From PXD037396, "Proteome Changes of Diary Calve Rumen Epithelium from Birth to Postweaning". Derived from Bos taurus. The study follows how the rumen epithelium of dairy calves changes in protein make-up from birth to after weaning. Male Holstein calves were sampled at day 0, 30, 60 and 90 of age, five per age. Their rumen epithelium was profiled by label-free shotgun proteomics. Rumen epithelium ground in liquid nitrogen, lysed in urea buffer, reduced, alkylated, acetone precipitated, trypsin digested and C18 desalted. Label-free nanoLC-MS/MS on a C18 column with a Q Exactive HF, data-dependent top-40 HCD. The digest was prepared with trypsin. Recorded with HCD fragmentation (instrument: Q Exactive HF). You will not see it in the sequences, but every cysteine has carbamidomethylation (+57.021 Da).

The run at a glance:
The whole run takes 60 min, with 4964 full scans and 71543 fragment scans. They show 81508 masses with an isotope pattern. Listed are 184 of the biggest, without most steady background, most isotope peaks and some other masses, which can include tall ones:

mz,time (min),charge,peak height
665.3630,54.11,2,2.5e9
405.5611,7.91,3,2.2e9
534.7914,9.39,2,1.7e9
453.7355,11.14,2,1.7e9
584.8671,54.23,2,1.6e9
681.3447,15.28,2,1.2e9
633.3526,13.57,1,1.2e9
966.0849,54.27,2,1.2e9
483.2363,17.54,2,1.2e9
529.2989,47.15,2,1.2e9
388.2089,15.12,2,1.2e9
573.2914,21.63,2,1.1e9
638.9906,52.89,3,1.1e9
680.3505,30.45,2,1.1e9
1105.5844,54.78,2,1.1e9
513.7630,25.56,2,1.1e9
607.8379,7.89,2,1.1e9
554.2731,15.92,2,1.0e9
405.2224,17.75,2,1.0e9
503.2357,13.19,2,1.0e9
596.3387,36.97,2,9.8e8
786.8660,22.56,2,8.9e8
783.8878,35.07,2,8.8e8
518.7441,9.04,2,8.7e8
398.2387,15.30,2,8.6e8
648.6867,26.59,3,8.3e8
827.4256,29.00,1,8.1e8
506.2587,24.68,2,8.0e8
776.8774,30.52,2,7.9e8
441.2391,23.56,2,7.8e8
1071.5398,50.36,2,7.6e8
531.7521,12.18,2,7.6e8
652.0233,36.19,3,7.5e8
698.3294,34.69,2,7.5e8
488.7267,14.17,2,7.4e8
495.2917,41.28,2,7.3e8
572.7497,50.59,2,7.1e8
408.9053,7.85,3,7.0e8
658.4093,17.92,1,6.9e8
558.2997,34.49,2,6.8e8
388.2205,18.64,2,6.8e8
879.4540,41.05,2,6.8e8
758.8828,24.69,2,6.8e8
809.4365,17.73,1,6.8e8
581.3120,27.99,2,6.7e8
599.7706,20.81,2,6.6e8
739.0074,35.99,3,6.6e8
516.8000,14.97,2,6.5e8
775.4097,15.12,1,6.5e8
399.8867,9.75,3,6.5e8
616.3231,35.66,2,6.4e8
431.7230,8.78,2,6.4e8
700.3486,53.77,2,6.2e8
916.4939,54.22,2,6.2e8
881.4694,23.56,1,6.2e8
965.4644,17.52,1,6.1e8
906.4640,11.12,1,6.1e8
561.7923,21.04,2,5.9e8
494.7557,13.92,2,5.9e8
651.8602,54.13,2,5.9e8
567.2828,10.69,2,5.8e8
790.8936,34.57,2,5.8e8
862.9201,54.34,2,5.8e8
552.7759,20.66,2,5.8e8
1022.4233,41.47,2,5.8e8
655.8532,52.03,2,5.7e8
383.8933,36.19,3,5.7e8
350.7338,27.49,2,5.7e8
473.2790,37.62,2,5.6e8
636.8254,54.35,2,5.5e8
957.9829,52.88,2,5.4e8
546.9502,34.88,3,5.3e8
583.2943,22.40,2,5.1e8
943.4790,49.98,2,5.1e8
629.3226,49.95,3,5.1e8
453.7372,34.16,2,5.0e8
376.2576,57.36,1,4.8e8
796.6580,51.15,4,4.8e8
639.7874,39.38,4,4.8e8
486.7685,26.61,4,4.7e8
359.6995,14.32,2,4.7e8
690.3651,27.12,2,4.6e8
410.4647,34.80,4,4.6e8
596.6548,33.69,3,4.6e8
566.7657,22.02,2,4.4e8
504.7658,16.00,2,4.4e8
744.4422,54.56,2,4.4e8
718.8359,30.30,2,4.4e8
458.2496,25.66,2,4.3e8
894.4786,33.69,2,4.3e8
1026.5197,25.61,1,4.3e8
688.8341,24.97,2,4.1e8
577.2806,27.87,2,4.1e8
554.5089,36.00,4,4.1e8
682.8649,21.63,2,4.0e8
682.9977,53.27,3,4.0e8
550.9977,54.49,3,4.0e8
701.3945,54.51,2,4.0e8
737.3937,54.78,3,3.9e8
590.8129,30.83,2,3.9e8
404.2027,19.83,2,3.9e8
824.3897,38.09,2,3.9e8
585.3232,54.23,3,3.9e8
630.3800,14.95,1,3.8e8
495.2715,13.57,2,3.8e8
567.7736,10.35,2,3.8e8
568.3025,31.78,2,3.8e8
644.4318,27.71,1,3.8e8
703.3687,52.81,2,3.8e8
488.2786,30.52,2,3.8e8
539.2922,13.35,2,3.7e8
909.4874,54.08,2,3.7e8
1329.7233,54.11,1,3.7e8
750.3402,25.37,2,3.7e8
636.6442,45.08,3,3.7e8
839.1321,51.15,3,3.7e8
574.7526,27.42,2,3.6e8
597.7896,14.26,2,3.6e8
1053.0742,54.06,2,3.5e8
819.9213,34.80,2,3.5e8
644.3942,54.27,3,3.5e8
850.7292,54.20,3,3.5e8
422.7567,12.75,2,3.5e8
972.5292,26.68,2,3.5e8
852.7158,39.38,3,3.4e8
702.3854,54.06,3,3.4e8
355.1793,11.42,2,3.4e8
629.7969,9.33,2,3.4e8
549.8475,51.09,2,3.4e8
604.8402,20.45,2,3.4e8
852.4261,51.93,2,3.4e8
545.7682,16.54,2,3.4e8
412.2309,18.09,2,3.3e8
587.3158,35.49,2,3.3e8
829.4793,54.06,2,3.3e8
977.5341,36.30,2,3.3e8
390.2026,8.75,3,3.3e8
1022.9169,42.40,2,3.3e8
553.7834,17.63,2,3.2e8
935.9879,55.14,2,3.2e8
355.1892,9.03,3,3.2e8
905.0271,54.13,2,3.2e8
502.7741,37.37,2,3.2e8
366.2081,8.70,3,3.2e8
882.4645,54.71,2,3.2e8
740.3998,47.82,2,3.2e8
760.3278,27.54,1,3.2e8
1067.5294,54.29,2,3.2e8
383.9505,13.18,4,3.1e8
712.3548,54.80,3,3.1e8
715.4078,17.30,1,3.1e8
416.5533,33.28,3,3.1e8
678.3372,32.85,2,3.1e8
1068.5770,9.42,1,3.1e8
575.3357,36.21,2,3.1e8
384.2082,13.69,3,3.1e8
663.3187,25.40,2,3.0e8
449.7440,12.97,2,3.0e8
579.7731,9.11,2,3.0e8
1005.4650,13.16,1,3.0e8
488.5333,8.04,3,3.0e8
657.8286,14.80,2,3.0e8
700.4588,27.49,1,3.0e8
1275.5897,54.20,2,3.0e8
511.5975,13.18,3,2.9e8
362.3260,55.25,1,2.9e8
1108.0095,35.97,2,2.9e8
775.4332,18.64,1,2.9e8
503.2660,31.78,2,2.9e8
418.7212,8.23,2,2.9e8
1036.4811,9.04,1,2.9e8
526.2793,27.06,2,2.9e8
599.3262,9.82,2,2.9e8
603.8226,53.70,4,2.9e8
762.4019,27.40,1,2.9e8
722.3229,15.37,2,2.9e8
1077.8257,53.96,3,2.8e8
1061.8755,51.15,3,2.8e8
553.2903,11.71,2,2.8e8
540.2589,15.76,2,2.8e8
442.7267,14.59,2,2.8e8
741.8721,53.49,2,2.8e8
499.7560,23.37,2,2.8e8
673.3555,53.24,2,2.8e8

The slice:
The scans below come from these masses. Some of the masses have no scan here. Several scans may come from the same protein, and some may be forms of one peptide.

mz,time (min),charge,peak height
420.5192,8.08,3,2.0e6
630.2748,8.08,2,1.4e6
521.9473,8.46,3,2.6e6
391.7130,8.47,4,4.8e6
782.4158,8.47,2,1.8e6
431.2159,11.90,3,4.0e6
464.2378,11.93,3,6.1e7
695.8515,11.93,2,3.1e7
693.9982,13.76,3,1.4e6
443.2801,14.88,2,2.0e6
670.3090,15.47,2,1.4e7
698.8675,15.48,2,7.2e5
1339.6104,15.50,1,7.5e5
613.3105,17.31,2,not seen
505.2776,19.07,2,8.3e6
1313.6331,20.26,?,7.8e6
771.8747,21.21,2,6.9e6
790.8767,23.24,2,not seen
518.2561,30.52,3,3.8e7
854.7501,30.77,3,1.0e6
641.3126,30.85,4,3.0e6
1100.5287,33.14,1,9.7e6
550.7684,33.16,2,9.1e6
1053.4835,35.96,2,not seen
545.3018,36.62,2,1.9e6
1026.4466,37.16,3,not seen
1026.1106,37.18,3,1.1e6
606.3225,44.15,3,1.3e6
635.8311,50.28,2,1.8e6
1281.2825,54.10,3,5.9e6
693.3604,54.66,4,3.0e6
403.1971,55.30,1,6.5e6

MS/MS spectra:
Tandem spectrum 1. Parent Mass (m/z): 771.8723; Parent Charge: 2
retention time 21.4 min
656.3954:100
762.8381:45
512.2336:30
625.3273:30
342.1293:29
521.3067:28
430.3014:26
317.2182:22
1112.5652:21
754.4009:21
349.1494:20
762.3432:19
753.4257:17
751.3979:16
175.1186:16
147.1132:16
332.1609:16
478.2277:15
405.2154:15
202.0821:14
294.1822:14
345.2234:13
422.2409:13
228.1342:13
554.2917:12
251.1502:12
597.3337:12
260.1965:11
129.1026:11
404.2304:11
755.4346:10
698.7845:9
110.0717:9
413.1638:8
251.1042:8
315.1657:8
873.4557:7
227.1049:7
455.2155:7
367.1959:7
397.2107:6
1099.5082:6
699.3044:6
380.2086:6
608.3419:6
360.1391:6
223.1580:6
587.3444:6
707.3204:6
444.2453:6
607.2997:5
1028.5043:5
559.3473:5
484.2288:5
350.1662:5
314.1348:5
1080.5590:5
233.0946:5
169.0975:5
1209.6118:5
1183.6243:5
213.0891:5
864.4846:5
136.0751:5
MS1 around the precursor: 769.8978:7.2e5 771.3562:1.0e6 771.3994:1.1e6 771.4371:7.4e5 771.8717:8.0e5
Hits:
  NSMESEIPSEYKK as its M+1 isotope (80%)
  something unlisted (20%)
What each peak is: y6 751.3979, y1 147.1132, b2 202.0821, y1-H2O 129.1026, y6-H2O^2 367.1959, y9 1080.5590, y10 1209.6118, y7 864.4846, imm Y 136.0751

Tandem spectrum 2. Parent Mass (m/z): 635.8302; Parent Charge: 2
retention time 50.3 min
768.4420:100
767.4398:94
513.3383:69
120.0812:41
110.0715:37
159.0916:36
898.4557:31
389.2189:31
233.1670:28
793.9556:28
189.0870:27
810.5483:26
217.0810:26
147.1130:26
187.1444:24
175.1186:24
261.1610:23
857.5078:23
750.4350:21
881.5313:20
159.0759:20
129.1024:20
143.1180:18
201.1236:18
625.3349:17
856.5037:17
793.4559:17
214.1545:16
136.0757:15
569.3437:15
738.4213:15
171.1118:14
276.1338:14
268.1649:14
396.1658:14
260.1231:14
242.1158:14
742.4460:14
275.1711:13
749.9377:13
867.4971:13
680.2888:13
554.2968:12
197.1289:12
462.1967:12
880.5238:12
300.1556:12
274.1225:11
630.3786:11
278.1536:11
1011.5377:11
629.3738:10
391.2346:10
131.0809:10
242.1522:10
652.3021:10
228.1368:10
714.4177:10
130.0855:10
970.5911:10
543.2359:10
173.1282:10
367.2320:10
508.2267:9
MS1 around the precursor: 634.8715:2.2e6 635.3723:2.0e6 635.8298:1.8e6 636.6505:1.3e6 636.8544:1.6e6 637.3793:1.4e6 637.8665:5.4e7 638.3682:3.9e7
Hits:
  SATLCIAYLMK (99%)
What each peak is: y7 898.4557, y1 147.1130, b2 159.0759, y1-H2O 129.1024, y5 625.3349, imm Y 136.0757, y6 738.4213, b3 260.1231, b3-H2O 242.1158, y4 554.2968, y2 278.1536, y8 1011.5377, y3 391.2346, a2 131.0809, y1-NH3 130.0855
Probably co-isolated: LFQLPTPPLSR (2+), giving y1 175.1186, b2 261.1610, b3 389.2189, y5 569.3437, y7 767.4398, y8 880.5238

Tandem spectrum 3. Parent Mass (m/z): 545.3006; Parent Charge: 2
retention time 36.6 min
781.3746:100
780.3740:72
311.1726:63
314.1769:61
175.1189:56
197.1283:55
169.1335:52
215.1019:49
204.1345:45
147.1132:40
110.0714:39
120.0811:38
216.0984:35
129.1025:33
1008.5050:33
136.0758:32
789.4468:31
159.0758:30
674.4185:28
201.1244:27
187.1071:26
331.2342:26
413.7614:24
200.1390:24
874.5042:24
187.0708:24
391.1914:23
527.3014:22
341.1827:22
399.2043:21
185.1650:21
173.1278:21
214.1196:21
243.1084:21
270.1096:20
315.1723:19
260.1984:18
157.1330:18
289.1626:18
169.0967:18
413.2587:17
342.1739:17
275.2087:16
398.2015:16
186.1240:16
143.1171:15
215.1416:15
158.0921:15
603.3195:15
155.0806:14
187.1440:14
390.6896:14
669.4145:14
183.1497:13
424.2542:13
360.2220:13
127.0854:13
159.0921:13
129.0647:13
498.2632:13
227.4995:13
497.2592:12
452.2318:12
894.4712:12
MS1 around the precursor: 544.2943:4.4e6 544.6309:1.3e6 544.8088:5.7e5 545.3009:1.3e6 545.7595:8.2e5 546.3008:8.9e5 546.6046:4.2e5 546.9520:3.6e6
Hits:
  TNAEMVLALK (90%)
What each peak is: y1 147.1132, b2 216.0984, y1-H2O 129.1025, y6 674.4185, y3 331.2342, y8 874.5042, b3-NH3 270.1096, y2 260.1984

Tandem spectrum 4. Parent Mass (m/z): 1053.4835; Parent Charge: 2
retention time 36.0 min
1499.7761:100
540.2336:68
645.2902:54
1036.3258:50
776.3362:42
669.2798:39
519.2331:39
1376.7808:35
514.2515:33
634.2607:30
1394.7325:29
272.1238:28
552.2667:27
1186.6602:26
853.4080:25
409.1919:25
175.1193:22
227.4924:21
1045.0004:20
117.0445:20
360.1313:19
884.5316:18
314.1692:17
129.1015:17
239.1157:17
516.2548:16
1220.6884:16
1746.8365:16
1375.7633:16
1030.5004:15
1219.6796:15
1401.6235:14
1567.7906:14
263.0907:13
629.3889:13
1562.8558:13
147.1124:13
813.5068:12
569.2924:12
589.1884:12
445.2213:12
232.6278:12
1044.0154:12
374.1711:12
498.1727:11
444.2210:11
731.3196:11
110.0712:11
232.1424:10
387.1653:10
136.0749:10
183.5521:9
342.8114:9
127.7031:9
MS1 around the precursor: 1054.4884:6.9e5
Hits:
  ACQSCPSESNTAALQAALAR (80%)
  something unlisted (20%)
What each peak is: y15 1499.7761, y12 1186.6602, y1 175.1193, b3 360.1313, y9 884.5316, y17 1746.8365, y8 813.5068, b5-H2O 589.1884

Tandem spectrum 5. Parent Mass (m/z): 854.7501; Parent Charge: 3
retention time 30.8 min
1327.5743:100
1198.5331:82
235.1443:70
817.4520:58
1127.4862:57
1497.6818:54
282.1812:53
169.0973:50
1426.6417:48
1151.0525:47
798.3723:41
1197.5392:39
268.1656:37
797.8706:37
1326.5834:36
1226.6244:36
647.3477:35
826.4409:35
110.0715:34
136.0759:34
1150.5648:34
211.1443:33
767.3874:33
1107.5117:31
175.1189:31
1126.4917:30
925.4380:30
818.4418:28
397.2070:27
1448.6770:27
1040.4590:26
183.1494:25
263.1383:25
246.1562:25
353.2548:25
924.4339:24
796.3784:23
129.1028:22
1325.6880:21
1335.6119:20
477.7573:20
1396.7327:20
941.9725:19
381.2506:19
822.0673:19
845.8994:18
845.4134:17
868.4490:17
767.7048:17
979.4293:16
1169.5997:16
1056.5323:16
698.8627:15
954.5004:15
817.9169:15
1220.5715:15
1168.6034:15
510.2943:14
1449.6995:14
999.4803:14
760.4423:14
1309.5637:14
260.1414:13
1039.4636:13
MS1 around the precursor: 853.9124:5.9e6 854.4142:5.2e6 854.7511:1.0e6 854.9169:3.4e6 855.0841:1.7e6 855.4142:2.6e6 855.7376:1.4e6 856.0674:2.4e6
Hits:
  VYSTNDFTTHAVGGSAHGIGGTLGSR (99%)
What each peak is: a2 235.1443, y9 817.4520, b24^2 1151.0525, y14 1226.6244, y7 647.3477, imm H 110.0715, imm Y 136.0759, y24^2 1150.5648, y17^2 767.3874, y1 175.1189, b2 263.1383, y15 1325.6880, y10^2 477.7573, y16 1396.7327, y20^2 941.9725, y19^2 868.4490, y13 1169.5997, y22^2 1056.5323, y16^2 698.8627, y10 954.5004, y18^2 817.9169, y21^2 999.4803, y8 760.4423

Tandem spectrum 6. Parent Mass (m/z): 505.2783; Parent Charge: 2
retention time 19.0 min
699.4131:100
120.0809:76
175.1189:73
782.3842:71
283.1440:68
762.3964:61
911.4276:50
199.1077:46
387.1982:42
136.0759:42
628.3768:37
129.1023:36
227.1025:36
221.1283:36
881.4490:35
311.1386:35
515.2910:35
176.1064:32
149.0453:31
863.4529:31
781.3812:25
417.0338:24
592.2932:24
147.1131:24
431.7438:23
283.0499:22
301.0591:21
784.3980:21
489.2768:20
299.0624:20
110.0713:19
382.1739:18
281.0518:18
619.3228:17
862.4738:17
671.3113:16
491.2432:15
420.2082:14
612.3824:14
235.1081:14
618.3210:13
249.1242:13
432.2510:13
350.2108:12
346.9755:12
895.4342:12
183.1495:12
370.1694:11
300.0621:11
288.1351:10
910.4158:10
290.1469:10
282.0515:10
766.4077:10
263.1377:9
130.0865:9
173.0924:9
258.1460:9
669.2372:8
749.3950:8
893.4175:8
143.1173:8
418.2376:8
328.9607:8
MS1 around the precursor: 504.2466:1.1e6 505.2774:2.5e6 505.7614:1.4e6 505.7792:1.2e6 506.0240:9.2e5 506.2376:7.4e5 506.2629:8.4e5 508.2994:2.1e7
Hits:
  FYALKPDR (99%)
What each peak is: y6 699.4131, imm F 120.0809, y1 175.1189, a2 283.1440, y3 387.1982, imm Y 136.0759, y5 628.3768, b2 311.1386, y4 515.2910, y7^2 431.7438, b3 382.1739, y7 862.4738, y6^2 350.2108, y3-NH3 370.1694, y2 290.1469, y4^2 258.1460

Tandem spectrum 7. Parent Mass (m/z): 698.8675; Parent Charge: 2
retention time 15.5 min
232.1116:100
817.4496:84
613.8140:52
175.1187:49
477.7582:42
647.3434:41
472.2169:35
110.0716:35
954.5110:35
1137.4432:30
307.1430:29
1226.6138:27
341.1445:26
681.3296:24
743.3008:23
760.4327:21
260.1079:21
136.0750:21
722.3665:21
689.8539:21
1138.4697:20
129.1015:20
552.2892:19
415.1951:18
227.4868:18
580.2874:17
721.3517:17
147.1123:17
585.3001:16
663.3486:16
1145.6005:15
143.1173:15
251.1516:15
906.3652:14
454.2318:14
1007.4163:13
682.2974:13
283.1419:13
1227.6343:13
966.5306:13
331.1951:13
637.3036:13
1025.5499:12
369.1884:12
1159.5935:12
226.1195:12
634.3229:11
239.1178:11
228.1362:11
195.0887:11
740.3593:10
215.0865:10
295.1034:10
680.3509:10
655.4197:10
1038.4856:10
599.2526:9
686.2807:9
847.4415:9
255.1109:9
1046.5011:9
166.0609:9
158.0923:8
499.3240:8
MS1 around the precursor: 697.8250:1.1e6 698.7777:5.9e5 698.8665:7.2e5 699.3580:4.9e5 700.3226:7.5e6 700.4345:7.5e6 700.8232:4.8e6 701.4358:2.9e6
Relative to scan 5, this peptide measures about 1165.51 Da lighter. The peaks in common include that scan's y1, y7, y8, y9, y10, y10^2 and y14.
Hits:
  AVGGSAHGIGGTLGSR (99%)
What each peak is: y9 817.4496, y14^2 613.8140, y1 175.1187, y10^2 477.7582, y7 647.3434, imm H 110.0716, y10 954.5110, y14 1226.6138, y8 760.4327, precursor-H2O^2 689.8539, a7 552.2892, b7 580.2874, y13^2 585.3001, y15^2 663.3486, a2 143.1173, b8 637.3036, y11 1025.5499, b3 228.1362, y1-NH3 158.0923

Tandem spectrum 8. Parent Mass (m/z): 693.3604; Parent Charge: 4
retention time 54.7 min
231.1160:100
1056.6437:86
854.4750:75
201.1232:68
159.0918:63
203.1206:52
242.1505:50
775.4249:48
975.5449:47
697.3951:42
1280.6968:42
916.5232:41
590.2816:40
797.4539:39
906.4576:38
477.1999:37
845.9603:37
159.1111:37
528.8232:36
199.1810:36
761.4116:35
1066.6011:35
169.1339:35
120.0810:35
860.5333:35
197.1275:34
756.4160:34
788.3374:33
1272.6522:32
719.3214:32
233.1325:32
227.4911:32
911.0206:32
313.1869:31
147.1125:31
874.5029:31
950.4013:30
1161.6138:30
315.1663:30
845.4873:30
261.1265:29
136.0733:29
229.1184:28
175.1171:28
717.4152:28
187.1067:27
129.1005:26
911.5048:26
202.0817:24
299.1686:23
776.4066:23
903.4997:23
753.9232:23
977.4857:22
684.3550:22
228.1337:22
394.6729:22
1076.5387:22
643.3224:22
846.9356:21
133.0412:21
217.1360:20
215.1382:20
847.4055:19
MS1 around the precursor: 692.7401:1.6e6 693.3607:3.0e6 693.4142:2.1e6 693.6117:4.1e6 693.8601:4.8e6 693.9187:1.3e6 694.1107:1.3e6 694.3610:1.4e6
Hits:
  M[Oxidation]LTDLECAINSLIDVYHKYSLKK (99%)
What each peak is: y14^2 854.4750, y11^2 697.3951, y10 1280.6968, b5 590.2816, y13^2 797.4539, b4 477.1999, y14-NH3^2 845.9603, y4^3 159.1111, y8 1066.6011, b2-CH4SO 197.1275, b6 719.3214, a2 233.1325, y15^2 911.0206, y1 147.1125, b8 950.4013, INS internal 315.1663, b2 261.1265, imm Y 136.0733, y1-H2O 129.1005, AIN internal 299.1686, imm C(cam) 133.0412

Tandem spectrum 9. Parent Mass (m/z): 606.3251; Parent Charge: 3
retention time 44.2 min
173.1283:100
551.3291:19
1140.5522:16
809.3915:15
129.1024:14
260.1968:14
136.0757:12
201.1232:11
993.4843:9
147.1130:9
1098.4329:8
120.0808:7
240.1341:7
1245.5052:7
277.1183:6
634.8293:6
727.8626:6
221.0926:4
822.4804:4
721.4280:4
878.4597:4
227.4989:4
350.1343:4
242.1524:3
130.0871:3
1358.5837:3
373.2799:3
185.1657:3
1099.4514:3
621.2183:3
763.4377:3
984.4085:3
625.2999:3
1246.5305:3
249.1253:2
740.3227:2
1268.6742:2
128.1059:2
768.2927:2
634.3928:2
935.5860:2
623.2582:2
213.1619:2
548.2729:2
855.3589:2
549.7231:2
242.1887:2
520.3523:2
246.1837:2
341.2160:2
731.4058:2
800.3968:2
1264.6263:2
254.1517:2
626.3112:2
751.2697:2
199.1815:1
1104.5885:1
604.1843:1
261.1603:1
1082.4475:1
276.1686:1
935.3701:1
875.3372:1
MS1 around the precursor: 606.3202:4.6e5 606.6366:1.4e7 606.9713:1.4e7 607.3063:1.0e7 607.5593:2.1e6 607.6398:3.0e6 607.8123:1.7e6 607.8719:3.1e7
Hits:
  SIYGKKFDDENFILK (99%)
What each peak is: a2 173.1283, y9 1140.5522, y1-H2O 129.1024, y2 260.1968, imm Y 136.0757, b2 201.1232, y8 993.4843, y1 147.1130, imm F 120.0808, y10^2 634.8293, YG internal 221.0926, y7 878.4597, y1-NH3 130.0871, y3 373.2799, y6 763.4377, y5 634.3928, y4 520.3523, y13-NH3^2 800.3968, y10-NH3^2 626.3112, FI internal 261.1603, KF internal 276.1686

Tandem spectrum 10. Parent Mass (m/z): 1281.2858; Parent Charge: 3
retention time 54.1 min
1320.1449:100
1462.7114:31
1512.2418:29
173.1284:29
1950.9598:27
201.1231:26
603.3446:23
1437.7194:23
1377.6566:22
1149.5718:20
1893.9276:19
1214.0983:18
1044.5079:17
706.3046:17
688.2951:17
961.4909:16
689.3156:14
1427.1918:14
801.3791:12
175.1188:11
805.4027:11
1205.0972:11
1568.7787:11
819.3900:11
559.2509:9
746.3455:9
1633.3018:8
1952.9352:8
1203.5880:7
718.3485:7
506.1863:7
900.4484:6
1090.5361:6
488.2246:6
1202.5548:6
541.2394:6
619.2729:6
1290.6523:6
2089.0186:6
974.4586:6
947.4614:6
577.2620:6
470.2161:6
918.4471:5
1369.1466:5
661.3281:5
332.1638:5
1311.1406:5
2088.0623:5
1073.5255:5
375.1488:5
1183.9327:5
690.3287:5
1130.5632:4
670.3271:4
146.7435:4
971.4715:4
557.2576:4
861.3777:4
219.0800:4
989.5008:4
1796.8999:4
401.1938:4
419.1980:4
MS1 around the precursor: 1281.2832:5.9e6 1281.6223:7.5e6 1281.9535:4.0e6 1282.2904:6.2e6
Hits:
  TVMSSAEIVAVDPDEPIHGPPFDFSLEGVSDSEVLR (99%)
What each peak is: b25^2 1320.1449, y27^2 1462.7114, y28^2 1512.2418, a2 173.1284, y18 1950.9598, b2 201.1231, y5 603.3446, y13 1437.7194, y25^2 1377.6566, y21^2 1149.5718, y17 1893.9276, y22^2 1214.0983, y19^2 1044.5079, b7 706.3046, b7-H2O 688.2951, y9 961.4909, y26^2 1427.1918, b8-H2O 801.3791, y1 175.1188, y7 805.4027, y22-H2O^2 1205.0972, y29^2 1568.7787, b8 819.3900, b6-H2O 559.2509, y30^2 1633.3018, b12 1203.5880, b9-H2O 900.4484, y10 1090.5361, b5-H2O 488.2246, y12 1290.6523, y17^2 947.4614, b6 577.2620, b9 918.4471, y25-NH3^2 1369.1466, b3 332.1638, b25-H2O^2 1311.1406, y10-NH3 1073.5255, SSAE internal 375.1488, b10-H2O 971.4715, MS internal 219.0800, b10 989.5008, y16 1796.8999, b4 419.1980

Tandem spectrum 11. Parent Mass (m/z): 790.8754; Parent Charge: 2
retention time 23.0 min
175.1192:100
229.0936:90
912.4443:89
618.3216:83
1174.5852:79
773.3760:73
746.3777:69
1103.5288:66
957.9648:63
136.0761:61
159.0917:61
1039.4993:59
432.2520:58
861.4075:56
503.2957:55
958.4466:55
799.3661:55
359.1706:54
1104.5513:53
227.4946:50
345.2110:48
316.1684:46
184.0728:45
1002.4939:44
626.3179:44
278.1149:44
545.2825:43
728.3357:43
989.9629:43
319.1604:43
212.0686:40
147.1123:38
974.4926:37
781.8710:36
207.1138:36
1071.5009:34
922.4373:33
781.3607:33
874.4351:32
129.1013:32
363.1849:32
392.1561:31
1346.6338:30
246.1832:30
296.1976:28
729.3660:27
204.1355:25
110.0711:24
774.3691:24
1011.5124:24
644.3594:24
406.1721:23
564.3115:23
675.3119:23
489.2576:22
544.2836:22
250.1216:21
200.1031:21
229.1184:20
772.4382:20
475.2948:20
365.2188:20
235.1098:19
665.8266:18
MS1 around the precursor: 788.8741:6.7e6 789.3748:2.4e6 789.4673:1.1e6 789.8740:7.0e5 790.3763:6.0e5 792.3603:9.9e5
Hits:
  YAGDYVLASHEAER (95%)
What each peak is: y1 175.1192, y8 912.4443, y10 1174.5852, imm Y 136.0761, y7 799.3661, y6 728.3357, precursor-H2O^2 781.8710, a2 207.1138, b9-H2O 922.4373, y7-H2O 781.3607, y12 1346.6338, imm H 110.0711, y9 1011.5124, b2 235.1098
Probably co-isolated: NNYATM[Oxidation]RPDSTEIDQDTINR (3+), giving b2 229.0936, b3 392.1561, y4 503.2957, y5 618.3216, y6 746.3777, y7 861.4075, y8 974.4926, y9 1103.5288

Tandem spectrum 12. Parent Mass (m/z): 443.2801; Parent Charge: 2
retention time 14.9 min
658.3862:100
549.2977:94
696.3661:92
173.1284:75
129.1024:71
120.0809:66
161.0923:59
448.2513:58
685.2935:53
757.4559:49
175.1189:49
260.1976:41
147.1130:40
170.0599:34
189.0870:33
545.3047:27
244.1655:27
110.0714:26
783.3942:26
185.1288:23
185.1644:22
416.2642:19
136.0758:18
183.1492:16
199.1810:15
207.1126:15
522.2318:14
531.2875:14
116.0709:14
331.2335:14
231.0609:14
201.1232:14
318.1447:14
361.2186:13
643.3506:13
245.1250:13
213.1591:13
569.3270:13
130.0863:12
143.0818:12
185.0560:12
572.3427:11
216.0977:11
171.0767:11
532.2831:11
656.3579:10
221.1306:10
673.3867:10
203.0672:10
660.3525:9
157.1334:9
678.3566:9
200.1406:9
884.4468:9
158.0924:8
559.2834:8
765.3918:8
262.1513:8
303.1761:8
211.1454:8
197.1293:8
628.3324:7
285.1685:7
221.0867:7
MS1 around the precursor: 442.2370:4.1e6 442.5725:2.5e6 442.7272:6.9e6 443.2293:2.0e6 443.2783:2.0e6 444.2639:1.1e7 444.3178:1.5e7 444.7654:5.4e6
Hits:
  KVLELAGR (99%)
What each peak is: y6 658.3862, y7 757.4559, y1 175.1189, y5 545.3047, y4 416.2642, y1-NH3 158.0924, y3 303.1761, b2-NH3 211.1454, y3-H2O 285.1685
Probably co-isolated: TSFTSVSR (2+), giving b2 189.0870, y2 262.1513, y3 361.2186, y4 448.2513, y5 549.2977, y6 696.3661, y7 783.3942

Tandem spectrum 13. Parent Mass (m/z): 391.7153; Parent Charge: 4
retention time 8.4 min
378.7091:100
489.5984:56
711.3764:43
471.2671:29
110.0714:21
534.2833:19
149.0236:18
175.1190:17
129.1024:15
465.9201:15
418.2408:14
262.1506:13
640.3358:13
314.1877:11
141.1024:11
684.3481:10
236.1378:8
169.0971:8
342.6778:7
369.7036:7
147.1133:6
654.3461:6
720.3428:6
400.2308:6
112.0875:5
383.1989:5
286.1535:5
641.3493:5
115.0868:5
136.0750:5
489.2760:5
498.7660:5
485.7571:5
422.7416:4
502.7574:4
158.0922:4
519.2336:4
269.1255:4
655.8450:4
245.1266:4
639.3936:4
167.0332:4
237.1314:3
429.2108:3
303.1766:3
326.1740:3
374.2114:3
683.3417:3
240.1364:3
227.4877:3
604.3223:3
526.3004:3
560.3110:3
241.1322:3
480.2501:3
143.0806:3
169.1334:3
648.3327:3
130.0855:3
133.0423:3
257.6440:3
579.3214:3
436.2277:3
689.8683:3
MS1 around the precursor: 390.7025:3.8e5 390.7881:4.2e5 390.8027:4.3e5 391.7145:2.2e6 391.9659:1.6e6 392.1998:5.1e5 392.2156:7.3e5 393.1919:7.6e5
Hits:
  KHGATLVHCAAGVSR (90%)
  PAATRPVDERPAAGR (5%)
More than one sequence is compatible with the scan.
What each peak is under the best match: y5-H2O 471.2671, imm H 110.0714, y1 175.1190, y4 418.2408, y2 262.1506, y5-H2O^2 236.1378, y7 720.3428, y4-H2O 400.2308, imm R-NH3 112.0875, y5 489.2760, b8^2 422.7416, b9^2 502.7574, y1-NH3 158.0922, y2-NH3 245.1266, y8^2 429.2108, y6 560.3110, imm C(cam) 133.0423

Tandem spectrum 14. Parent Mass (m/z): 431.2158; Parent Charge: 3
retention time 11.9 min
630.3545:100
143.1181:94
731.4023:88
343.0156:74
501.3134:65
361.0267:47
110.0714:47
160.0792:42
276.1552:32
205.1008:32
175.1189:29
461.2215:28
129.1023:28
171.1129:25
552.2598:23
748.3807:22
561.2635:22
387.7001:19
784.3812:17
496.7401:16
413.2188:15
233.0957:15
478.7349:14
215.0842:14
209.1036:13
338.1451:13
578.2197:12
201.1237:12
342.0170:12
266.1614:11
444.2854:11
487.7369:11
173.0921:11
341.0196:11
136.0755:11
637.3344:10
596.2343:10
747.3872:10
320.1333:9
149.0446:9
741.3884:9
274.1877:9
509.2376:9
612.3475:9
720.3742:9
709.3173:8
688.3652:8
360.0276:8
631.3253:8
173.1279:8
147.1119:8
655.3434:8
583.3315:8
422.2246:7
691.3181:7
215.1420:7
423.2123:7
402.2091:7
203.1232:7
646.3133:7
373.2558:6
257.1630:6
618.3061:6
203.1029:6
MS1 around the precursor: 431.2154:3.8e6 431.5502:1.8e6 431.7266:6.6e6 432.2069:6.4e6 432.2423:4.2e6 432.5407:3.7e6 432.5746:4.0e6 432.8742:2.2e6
Hits:
  GLEAHEEIHKE (99%)
What each peak is: a2 143.1181, imm H 110.0714, y2 276.1552, y7^2 461.2215, b2 171.1129, y9-H2O^2 552.2598, y9^2 561.2635, y6 784.3812, y8^2 496.7401, y3 413.2188, EAH internal 338.1451, y8-H2O^2 487.7369, y5-H2O 637.3344, EAH-H2O internal 320.1333, HEEI internal 509.2376, y5 655.3434, precursor^2 646.3133

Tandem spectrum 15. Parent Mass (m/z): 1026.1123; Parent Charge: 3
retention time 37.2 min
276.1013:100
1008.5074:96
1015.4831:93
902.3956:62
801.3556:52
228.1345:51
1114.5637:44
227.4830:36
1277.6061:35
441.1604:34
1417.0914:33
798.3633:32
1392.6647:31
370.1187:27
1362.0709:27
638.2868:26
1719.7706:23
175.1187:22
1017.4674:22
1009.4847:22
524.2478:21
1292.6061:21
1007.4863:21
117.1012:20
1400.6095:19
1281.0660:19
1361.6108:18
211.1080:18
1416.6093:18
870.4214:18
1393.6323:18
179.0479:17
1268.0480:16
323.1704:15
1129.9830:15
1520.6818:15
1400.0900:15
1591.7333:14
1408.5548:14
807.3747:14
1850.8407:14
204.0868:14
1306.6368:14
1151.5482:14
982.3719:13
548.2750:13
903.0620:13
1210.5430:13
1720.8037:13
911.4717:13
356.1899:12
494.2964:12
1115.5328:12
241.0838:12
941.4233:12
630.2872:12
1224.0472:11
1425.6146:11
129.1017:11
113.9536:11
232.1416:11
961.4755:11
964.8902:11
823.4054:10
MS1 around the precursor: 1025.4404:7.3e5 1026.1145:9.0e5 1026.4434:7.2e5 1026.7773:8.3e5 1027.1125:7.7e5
Hits:
  VQQCDQDNTHMQAQDYVLTYNYEGR (99%)
What each peak is: y8 1015.4831, y7 902.3956, y6 801.3556, b2 228.1345, y9 1114.5637, y10 1277.6061, y11 1392.6647, y5 638.2868, y14 1719.7706, y1 175.1187, y4 524.2478, y21^2 1281.0660, b2-NH3 211.1080, y23-NH3^2 1416.6093, b21-H2O^2 1268.0480, b19-NH3^2 1129.9830, y12 1520.6818, y13 1591.7333, y15 1850.8407, b3 356.1899, y2 232.1416

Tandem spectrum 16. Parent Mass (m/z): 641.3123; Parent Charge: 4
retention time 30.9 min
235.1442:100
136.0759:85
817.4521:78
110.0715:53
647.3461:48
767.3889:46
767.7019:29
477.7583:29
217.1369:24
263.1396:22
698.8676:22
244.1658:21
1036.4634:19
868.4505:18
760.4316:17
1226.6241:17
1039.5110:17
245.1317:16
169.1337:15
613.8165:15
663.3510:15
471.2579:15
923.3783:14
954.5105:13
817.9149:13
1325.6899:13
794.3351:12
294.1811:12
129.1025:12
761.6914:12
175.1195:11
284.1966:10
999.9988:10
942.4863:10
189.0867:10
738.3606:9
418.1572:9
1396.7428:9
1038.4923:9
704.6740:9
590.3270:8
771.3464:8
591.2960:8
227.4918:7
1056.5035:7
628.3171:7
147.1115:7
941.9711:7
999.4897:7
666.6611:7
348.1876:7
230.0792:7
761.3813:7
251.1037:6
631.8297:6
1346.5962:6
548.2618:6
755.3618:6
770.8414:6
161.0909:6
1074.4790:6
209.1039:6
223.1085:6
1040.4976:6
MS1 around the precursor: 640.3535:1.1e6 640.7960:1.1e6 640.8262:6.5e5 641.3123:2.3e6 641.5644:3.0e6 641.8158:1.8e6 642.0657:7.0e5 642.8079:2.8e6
The same neutral mass as scan 5, in a different charge state and at about the same time. Shared peaks include that scan's y15, y16, y16^2, y17^2, y18^2, y19^2, y20^2 and y21^2.
Hits:
  VYSTNDFTTHAVGGSAHGIGGTLGSR (99%)
What each peak is: a2 235.1442, imm Y 136.0759, y9 817.4521, imm H 110.0715, y7 647.3461, y17^2 767.3889, b24^3 767.7019, y10^2 477.7583, b2 263.1396, y16^2 698.8676, y19^2 868.4505, y8 760.4316, y14 1226.6241, b2-H2O 245.1317, y14^2 613.8165, y15^2 663.3510, y10 954.5105, y18^2 817.9149, y15 1325.6899, y1 175.1195, y21^2 iso1 999.9988, ST internal 189.0867, y23^3 738.3606, STND internal 418.1572, y16 1396.7428, y22^3 704.6740, y6 590.3270, y22^2 1056.5035, y20^3 628.3171, y20^2 941.9711, y21^2 999.4897, y21^3 666.6611, ND internal 230.0792, YS internal 251.1037, ST-CO internal 161.0909, HA internal 209.1039, YS-CO internal 223.1085

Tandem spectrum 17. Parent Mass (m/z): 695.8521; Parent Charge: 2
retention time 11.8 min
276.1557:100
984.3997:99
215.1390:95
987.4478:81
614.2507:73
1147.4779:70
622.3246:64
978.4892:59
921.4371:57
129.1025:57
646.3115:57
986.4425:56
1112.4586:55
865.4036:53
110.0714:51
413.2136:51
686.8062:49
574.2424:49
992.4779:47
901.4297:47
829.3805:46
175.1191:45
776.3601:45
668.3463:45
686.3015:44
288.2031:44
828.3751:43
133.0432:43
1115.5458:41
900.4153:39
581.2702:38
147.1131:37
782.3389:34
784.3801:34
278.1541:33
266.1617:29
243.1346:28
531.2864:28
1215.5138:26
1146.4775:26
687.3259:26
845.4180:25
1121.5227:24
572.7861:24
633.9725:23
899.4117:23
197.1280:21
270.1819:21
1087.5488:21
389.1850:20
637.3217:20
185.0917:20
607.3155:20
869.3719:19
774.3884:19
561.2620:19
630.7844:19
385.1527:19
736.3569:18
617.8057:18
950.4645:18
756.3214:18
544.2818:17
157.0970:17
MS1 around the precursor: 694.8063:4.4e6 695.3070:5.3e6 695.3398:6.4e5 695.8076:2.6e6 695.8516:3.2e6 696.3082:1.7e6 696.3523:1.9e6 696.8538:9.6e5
Compared with scan 14, this peptide measures about 99.06 Da heavier. Shared peaks include scan 14's y2, y3, y6 and y9^2. Moved by the same mass: scan 14's b2 to 270.1819 (b3 here).
Hits:
  VGLEAHEEIHKE (99%)
What each peak is: y2 276.1557, b11^2 622.3246, b9 978.4892, y7 921.4371, a2 129.1025, y11^2 646.3115, b8 865.4036, imm H 110.0714, y3 413.2136, y8 992.4779, b10 1115.5458, y6 784.3801, y9 1121.5227, b3 270.1819, a10 1087.5488, y5-H2O 637.3217, b6 607.3155, y9^2 561.2620, b7 736.3569, y10^2 617.8057, b2 157.0970

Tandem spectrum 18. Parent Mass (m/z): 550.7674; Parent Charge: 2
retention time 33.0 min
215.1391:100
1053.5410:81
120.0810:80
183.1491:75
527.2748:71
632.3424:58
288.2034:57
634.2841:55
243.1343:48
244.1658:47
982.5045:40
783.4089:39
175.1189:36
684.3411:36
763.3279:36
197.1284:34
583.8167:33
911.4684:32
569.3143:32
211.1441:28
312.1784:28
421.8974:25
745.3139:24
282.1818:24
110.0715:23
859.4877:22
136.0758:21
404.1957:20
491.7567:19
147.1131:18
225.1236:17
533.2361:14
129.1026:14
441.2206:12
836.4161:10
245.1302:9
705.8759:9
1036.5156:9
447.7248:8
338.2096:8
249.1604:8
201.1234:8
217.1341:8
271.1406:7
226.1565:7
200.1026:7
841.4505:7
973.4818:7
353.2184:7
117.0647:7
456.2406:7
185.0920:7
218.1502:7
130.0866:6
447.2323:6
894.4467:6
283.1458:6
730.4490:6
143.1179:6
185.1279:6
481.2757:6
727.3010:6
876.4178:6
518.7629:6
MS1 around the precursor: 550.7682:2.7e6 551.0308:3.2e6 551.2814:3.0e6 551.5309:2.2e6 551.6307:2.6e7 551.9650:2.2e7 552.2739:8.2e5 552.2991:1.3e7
Hits:
  [Gln->pyro-Glu]-QLLETECPK (99%)
What each peak is: y5 634.2841, y2 244.1658, y6 763.3279, a2 197.1284, y6-H2O 745.3139, y3 404.1957, y1 147.1131, b2 225.1236, y4 533.2361, y1-H2O 129.1026, b3 338.2096, y2-H2O 226.1565, y1-NH3 130.0866, y7 876.4178

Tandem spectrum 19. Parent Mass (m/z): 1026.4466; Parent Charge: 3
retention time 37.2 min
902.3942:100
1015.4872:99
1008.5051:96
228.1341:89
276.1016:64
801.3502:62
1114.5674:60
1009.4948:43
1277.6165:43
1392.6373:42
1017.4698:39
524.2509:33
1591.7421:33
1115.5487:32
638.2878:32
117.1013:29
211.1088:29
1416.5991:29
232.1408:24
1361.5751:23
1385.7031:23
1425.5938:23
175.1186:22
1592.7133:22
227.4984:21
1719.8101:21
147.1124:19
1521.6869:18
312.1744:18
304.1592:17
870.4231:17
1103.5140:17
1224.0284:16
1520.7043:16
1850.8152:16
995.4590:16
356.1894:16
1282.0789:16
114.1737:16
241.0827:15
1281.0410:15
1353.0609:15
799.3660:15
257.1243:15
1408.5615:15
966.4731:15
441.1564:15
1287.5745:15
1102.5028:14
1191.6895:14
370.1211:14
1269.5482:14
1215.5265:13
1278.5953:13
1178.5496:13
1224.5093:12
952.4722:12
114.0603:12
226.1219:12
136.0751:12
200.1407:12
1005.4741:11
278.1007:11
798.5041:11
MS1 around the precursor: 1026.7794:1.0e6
Against scan 15, the neutral mass is about 1.00 Da heavier. Shared peaks include scan 15's y7, y8, y9, y10, y11, y12, y13 and y15.
Hits:
  VQQCDQDN[Deamidated]THMQAQDYVLTYNYEGR (80%)
  VQQCDQDNTHMQAQDYVLTYNYEGR as its M+1 isotope (10%)
The extra dalton could be deamidation or an isotope peak.
What each peak is under the best match: y7 902.3942, y8 1015.4872, b2 228.1341, y6 801.3502, y9 1114.5674, y10 1277.6165, y11 1392.6373, y4 524.2509, y13 1591.7421, y5 638.2878, b2-NH3 211.1088, y23-H2O^2 1416.5991, y2 232.1408, y22^2 1361.5751, y23^2 1425.5938, y1 175.1186, y14 1719.8101, y20^2 1224.0284, y12 1520.7043, y15 1850.8152, b3 356.1894, y22-NH3^2 1353.0609, QQ internal 257.1243, y18^2 1102.5028, y20-NH3^2 1215.5265, imm Y 136.0751, a2 200.1407

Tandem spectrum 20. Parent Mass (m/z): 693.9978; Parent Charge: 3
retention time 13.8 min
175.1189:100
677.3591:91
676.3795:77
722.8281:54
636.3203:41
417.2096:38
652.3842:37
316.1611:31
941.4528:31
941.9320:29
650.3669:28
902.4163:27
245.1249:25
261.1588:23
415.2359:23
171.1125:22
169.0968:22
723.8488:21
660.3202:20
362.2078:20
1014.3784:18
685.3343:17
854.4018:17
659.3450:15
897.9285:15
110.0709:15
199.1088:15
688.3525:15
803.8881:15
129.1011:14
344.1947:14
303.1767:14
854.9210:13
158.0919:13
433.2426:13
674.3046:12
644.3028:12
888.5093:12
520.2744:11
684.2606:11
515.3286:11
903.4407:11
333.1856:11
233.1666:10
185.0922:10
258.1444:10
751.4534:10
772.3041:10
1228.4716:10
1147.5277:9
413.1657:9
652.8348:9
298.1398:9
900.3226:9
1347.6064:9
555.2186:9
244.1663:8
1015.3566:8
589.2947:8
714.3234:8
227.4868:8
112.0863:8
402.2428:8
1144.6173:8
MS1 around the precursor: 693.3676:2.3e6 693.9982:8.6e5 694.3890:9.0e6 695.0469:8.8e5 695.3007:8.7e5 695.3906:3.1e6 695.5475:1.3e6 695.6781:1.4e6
Hits:
  TPSSTCAACQQHVHLVQR (99%)
What each peak is: y1 175.1189, y5 652.3842, y16^2 941.4528, a2 171.1125, y14^2 854.4018, y15^2 897.9285, imm H 110.0709, b2 199.1088, y11^2 688.3525, y13^2 803.8881, y2 303.1767, y1-NH3 158.0919, y7 888.5093, y4 515.3286, a3 258.1444, y6 751.4534, y10^2 652.8348, imm R-NH3 112.0863, y3 402.2428, y9 1144.6173
Probably co-isolated: GSSDHAESENVDVPAEDEGKEGAGEQK (4+), giving b6 555.2186, y6 589.2947, b7 684.2606, b10 1014.3784, b12 1228.4716, y13 1347.6064

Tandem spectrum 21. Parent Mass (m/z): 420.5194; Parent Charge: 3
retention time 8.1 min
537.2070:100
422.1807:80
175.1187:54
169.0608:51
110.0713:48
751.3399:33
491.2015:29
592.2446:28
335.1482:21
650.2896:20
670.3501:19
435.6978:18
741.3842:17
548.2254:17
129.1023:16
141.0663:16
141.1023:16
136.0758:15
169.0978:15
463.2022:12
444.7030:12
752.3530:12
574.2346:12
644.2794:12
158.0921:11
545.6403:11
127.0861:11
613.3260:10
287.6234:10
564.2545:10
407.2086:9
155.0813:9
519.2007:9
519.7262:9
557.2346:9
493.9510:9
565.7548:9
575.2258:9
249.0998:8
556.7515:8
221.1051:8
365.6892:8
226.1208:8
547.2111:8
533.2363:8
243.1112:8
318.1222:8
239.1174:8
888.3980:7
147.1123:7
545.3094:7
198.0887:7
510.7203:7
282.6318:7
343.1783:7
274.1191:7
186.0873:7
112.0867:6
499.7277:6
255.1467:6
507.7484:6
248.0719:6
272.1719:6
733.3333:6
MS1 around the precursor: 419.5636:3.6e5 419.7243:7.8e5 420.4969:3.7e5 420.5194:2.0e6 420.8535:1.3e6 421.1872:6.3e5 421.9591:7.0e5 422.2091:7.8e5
Hits:
  EGGQHTLDSCR (99%)
What each peak is: y4 537.2070, y3 422.1807, y1 175.1187, b2-H2O 169.0608, imm H 110.0713, y6 751.3399, b5-H2O 491.2015, b6-H2O 592.2446, y2 335.1482, y5 650.2896, y7-H2O^2 435.6978, b9^2 463.2022, y7^2 444.7030, y1-NH3 158.0921, y4-H2O 519.2007, y10-NH3^2 557.2346, y10^2 565.7548, y10-H2O^2 556.7515, y2-NH3 318.1222, y7 888.3980, GQ internal 186.0873, imm R-NH3 112.0867, y8-H2O^2 499.7277, SC internal 248.0719, y6-H2O 733.3333

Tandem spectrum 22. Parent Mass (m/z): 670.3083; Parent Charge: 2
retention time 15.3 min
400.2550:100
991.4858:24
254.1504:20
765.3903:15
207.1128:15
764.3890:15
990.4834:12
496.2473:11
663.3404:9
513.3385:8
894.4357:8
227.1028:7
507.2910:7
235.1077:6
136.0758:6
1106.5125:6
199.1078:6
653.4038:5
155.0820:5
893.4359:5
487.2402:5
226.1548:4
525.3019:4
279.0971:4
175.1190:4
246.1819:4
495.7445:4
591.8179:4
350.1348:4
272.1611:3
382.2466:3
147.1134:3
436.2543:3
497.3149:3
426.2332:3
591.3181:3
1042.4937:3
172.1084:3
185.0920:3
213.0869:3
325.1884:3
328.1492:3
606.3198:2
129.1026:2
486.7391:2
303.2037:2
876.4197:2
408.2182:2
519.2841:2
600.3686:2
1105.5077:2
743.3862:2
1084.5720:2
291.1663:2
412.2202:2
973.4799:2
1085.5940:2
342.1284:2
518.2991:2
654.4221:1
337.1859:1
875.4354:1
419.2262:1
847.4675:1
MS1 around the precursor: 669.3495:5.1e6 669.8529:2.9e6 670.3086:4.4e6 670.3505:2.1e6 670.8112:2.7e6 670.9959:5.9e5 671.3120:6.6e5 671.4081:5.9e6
Hits:
  AYDPETGSSSGIR (99%)
What each peak is: a2 207.1128, y8 764.3890, y10 990.4834, y7 663.3404, b2 235.1077, imm Y 136.0758, y9 893.4359, y1 175.1190, y10^2 495.7445, b3 350.1348, PET internal 328.1492, y6 606.3198, y10-H2O^2 486.7391, y5 519.2841, y11 1105.5077, DPE internal 342.1284

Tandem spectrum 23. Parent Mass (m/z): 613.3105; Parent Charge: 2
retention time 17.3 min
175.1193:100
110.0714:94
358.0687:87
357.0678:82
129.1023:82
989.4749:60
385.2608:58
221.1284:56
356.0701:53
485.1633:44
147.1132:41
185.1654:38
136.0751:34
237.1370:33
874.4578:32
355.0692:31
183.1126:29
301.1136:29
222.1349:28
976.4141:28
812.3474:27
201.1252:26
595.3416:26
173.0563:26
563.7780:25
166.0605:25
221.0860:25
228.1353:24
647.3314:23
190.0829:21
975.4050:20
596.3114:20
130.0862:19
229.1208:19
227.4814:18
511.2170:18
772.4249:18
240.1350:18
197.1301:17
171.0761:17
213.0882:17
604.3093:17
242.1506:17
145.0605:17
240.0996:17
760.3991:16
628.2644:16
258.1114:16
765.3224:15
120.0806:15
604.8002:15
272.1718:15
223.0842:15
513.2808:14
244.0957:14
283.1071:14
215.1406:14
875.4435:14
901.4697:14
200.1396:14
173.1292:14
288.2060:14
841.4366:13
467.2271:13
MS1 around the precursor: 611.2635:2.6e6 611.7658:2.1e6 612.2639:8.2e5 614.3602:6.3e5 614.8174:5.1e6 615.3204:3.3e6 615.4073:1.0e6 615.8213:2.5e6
Hits:
  VHDNICGALAR (99%)
What each peak is: y1 175.1193, imm H 110.0714, y9 989.4749, b2 237.1370, y8 874.4578, y10^2 563.7780, y6 647.3314, precursor-H2O^2 604.3093, GAL internal 242.1506, y7 760.3991, precursor-NH3^2 604.8002

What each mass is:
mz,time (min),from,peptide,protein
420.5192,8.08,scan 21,EGGQHTLDSCR,DSC2
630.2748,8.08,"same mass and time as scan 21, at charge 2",EGGQHTLDSCR,DSC2
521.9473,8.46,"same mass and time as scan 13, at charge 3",KHGATLVHCAAGVSR,DUSP14
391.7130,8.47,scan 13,KHGATLVHCAAGVSR,DUSP14
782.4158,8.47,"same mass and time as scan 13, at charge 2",KHGATLVHCAAGVSR,DUSP14
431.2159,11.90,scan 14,GLEAHEEIHKE,S100A8
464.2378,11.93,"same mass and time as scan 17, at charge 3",VGLEAHEEIHKE,S100A8
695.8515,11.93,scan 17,VGLEAHEEIHKE,S100A8
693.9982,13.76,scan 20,TPSSTCAACQQHVHLVQR,MICALL1
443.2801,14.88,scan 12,KVLELAGR,GATD3
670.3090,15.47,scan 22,AYDPETGSSSGIR,DSC2
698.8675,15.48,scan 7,AVGGSAHGIGGTLGSR,DSC2
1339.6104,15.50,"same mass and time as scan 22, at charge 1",AYDPETGSSSGIR,DSC2
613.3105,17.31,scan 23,VHDNICGALAR,IPO4
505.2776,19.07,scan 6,FYALKPDR,NMRAL1
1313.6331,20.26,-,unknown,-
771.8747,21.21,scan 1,NSMESEIPSEYKK as its M+1 isotope (uncertain),"GCNT3, if the peptide is right"
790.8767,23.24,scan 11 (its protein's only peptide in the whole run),YAGDYVLASHEAER,CAVIN2 (rests on one peptide)
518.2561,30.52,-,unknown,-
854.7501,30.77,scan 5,VYSTNDFTTHAVGGSAHGIGGTLGSR,DSC2
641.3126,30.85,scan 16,VYSTNDFTTHAVGGSAHGIGGTLGSR,DSC2
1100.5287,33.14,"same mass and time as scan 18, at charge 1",[Gln->pyro-Glu]-QLLETECPK,S100A8
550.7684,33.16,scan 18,[Gln->pyro-Glu]-QLLETECPK,S100A8
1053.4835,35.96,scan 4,ACQSCPSESNTAALQAALAR (uncertain),"IPO4, if the peptide is right"
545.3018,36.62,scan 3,TNAEMVLALK,GCNT3
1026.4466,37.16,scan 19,VQQCDQDN[Deamidated]THMQAQDYVLTYNYEGR (uncertain),DSC2
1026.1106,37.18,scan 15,VQQCDQDNTHMQAQDYVLTYNYEGR,DSC2
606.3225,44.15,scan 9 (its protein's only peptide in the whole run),SIYGKKFDDENFILK,PPIE (rests on one peptide)
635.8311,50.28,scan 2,SATLCIAYLMK,DUSP14
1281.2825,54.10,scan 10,TVMSSAEIVAVDPDEPIHGPPFDFSLEGVSDSEVLR,DSC2
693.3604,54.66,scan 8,M[Oxidation]LTDLECAINSLIDVYHKYSLKK,S100A8
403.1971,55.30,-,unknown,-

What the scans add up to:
- Scans 2 and 13: 2 peptides of Dual specificity protein phosphatase 14 (DUSP14, Q17QM8). These scans cover residues 103-128 of its 198 residues.
- Scans 5, 7, 10, 15, 16, 19, 21 and 22: 6 peptides of Desmocollin-2 (DSC2, P33545). These scans cover residues 447-459, 536-571, 701-726, 762-772 and 800-824 of its 863 residues.
- Scans 8, 14, 17 and 18: 4 peptides of Protein S100-A8 (S100A8, P28782). These scans cover residues 1-23, 36-44 and 78-89 of its 89 residues.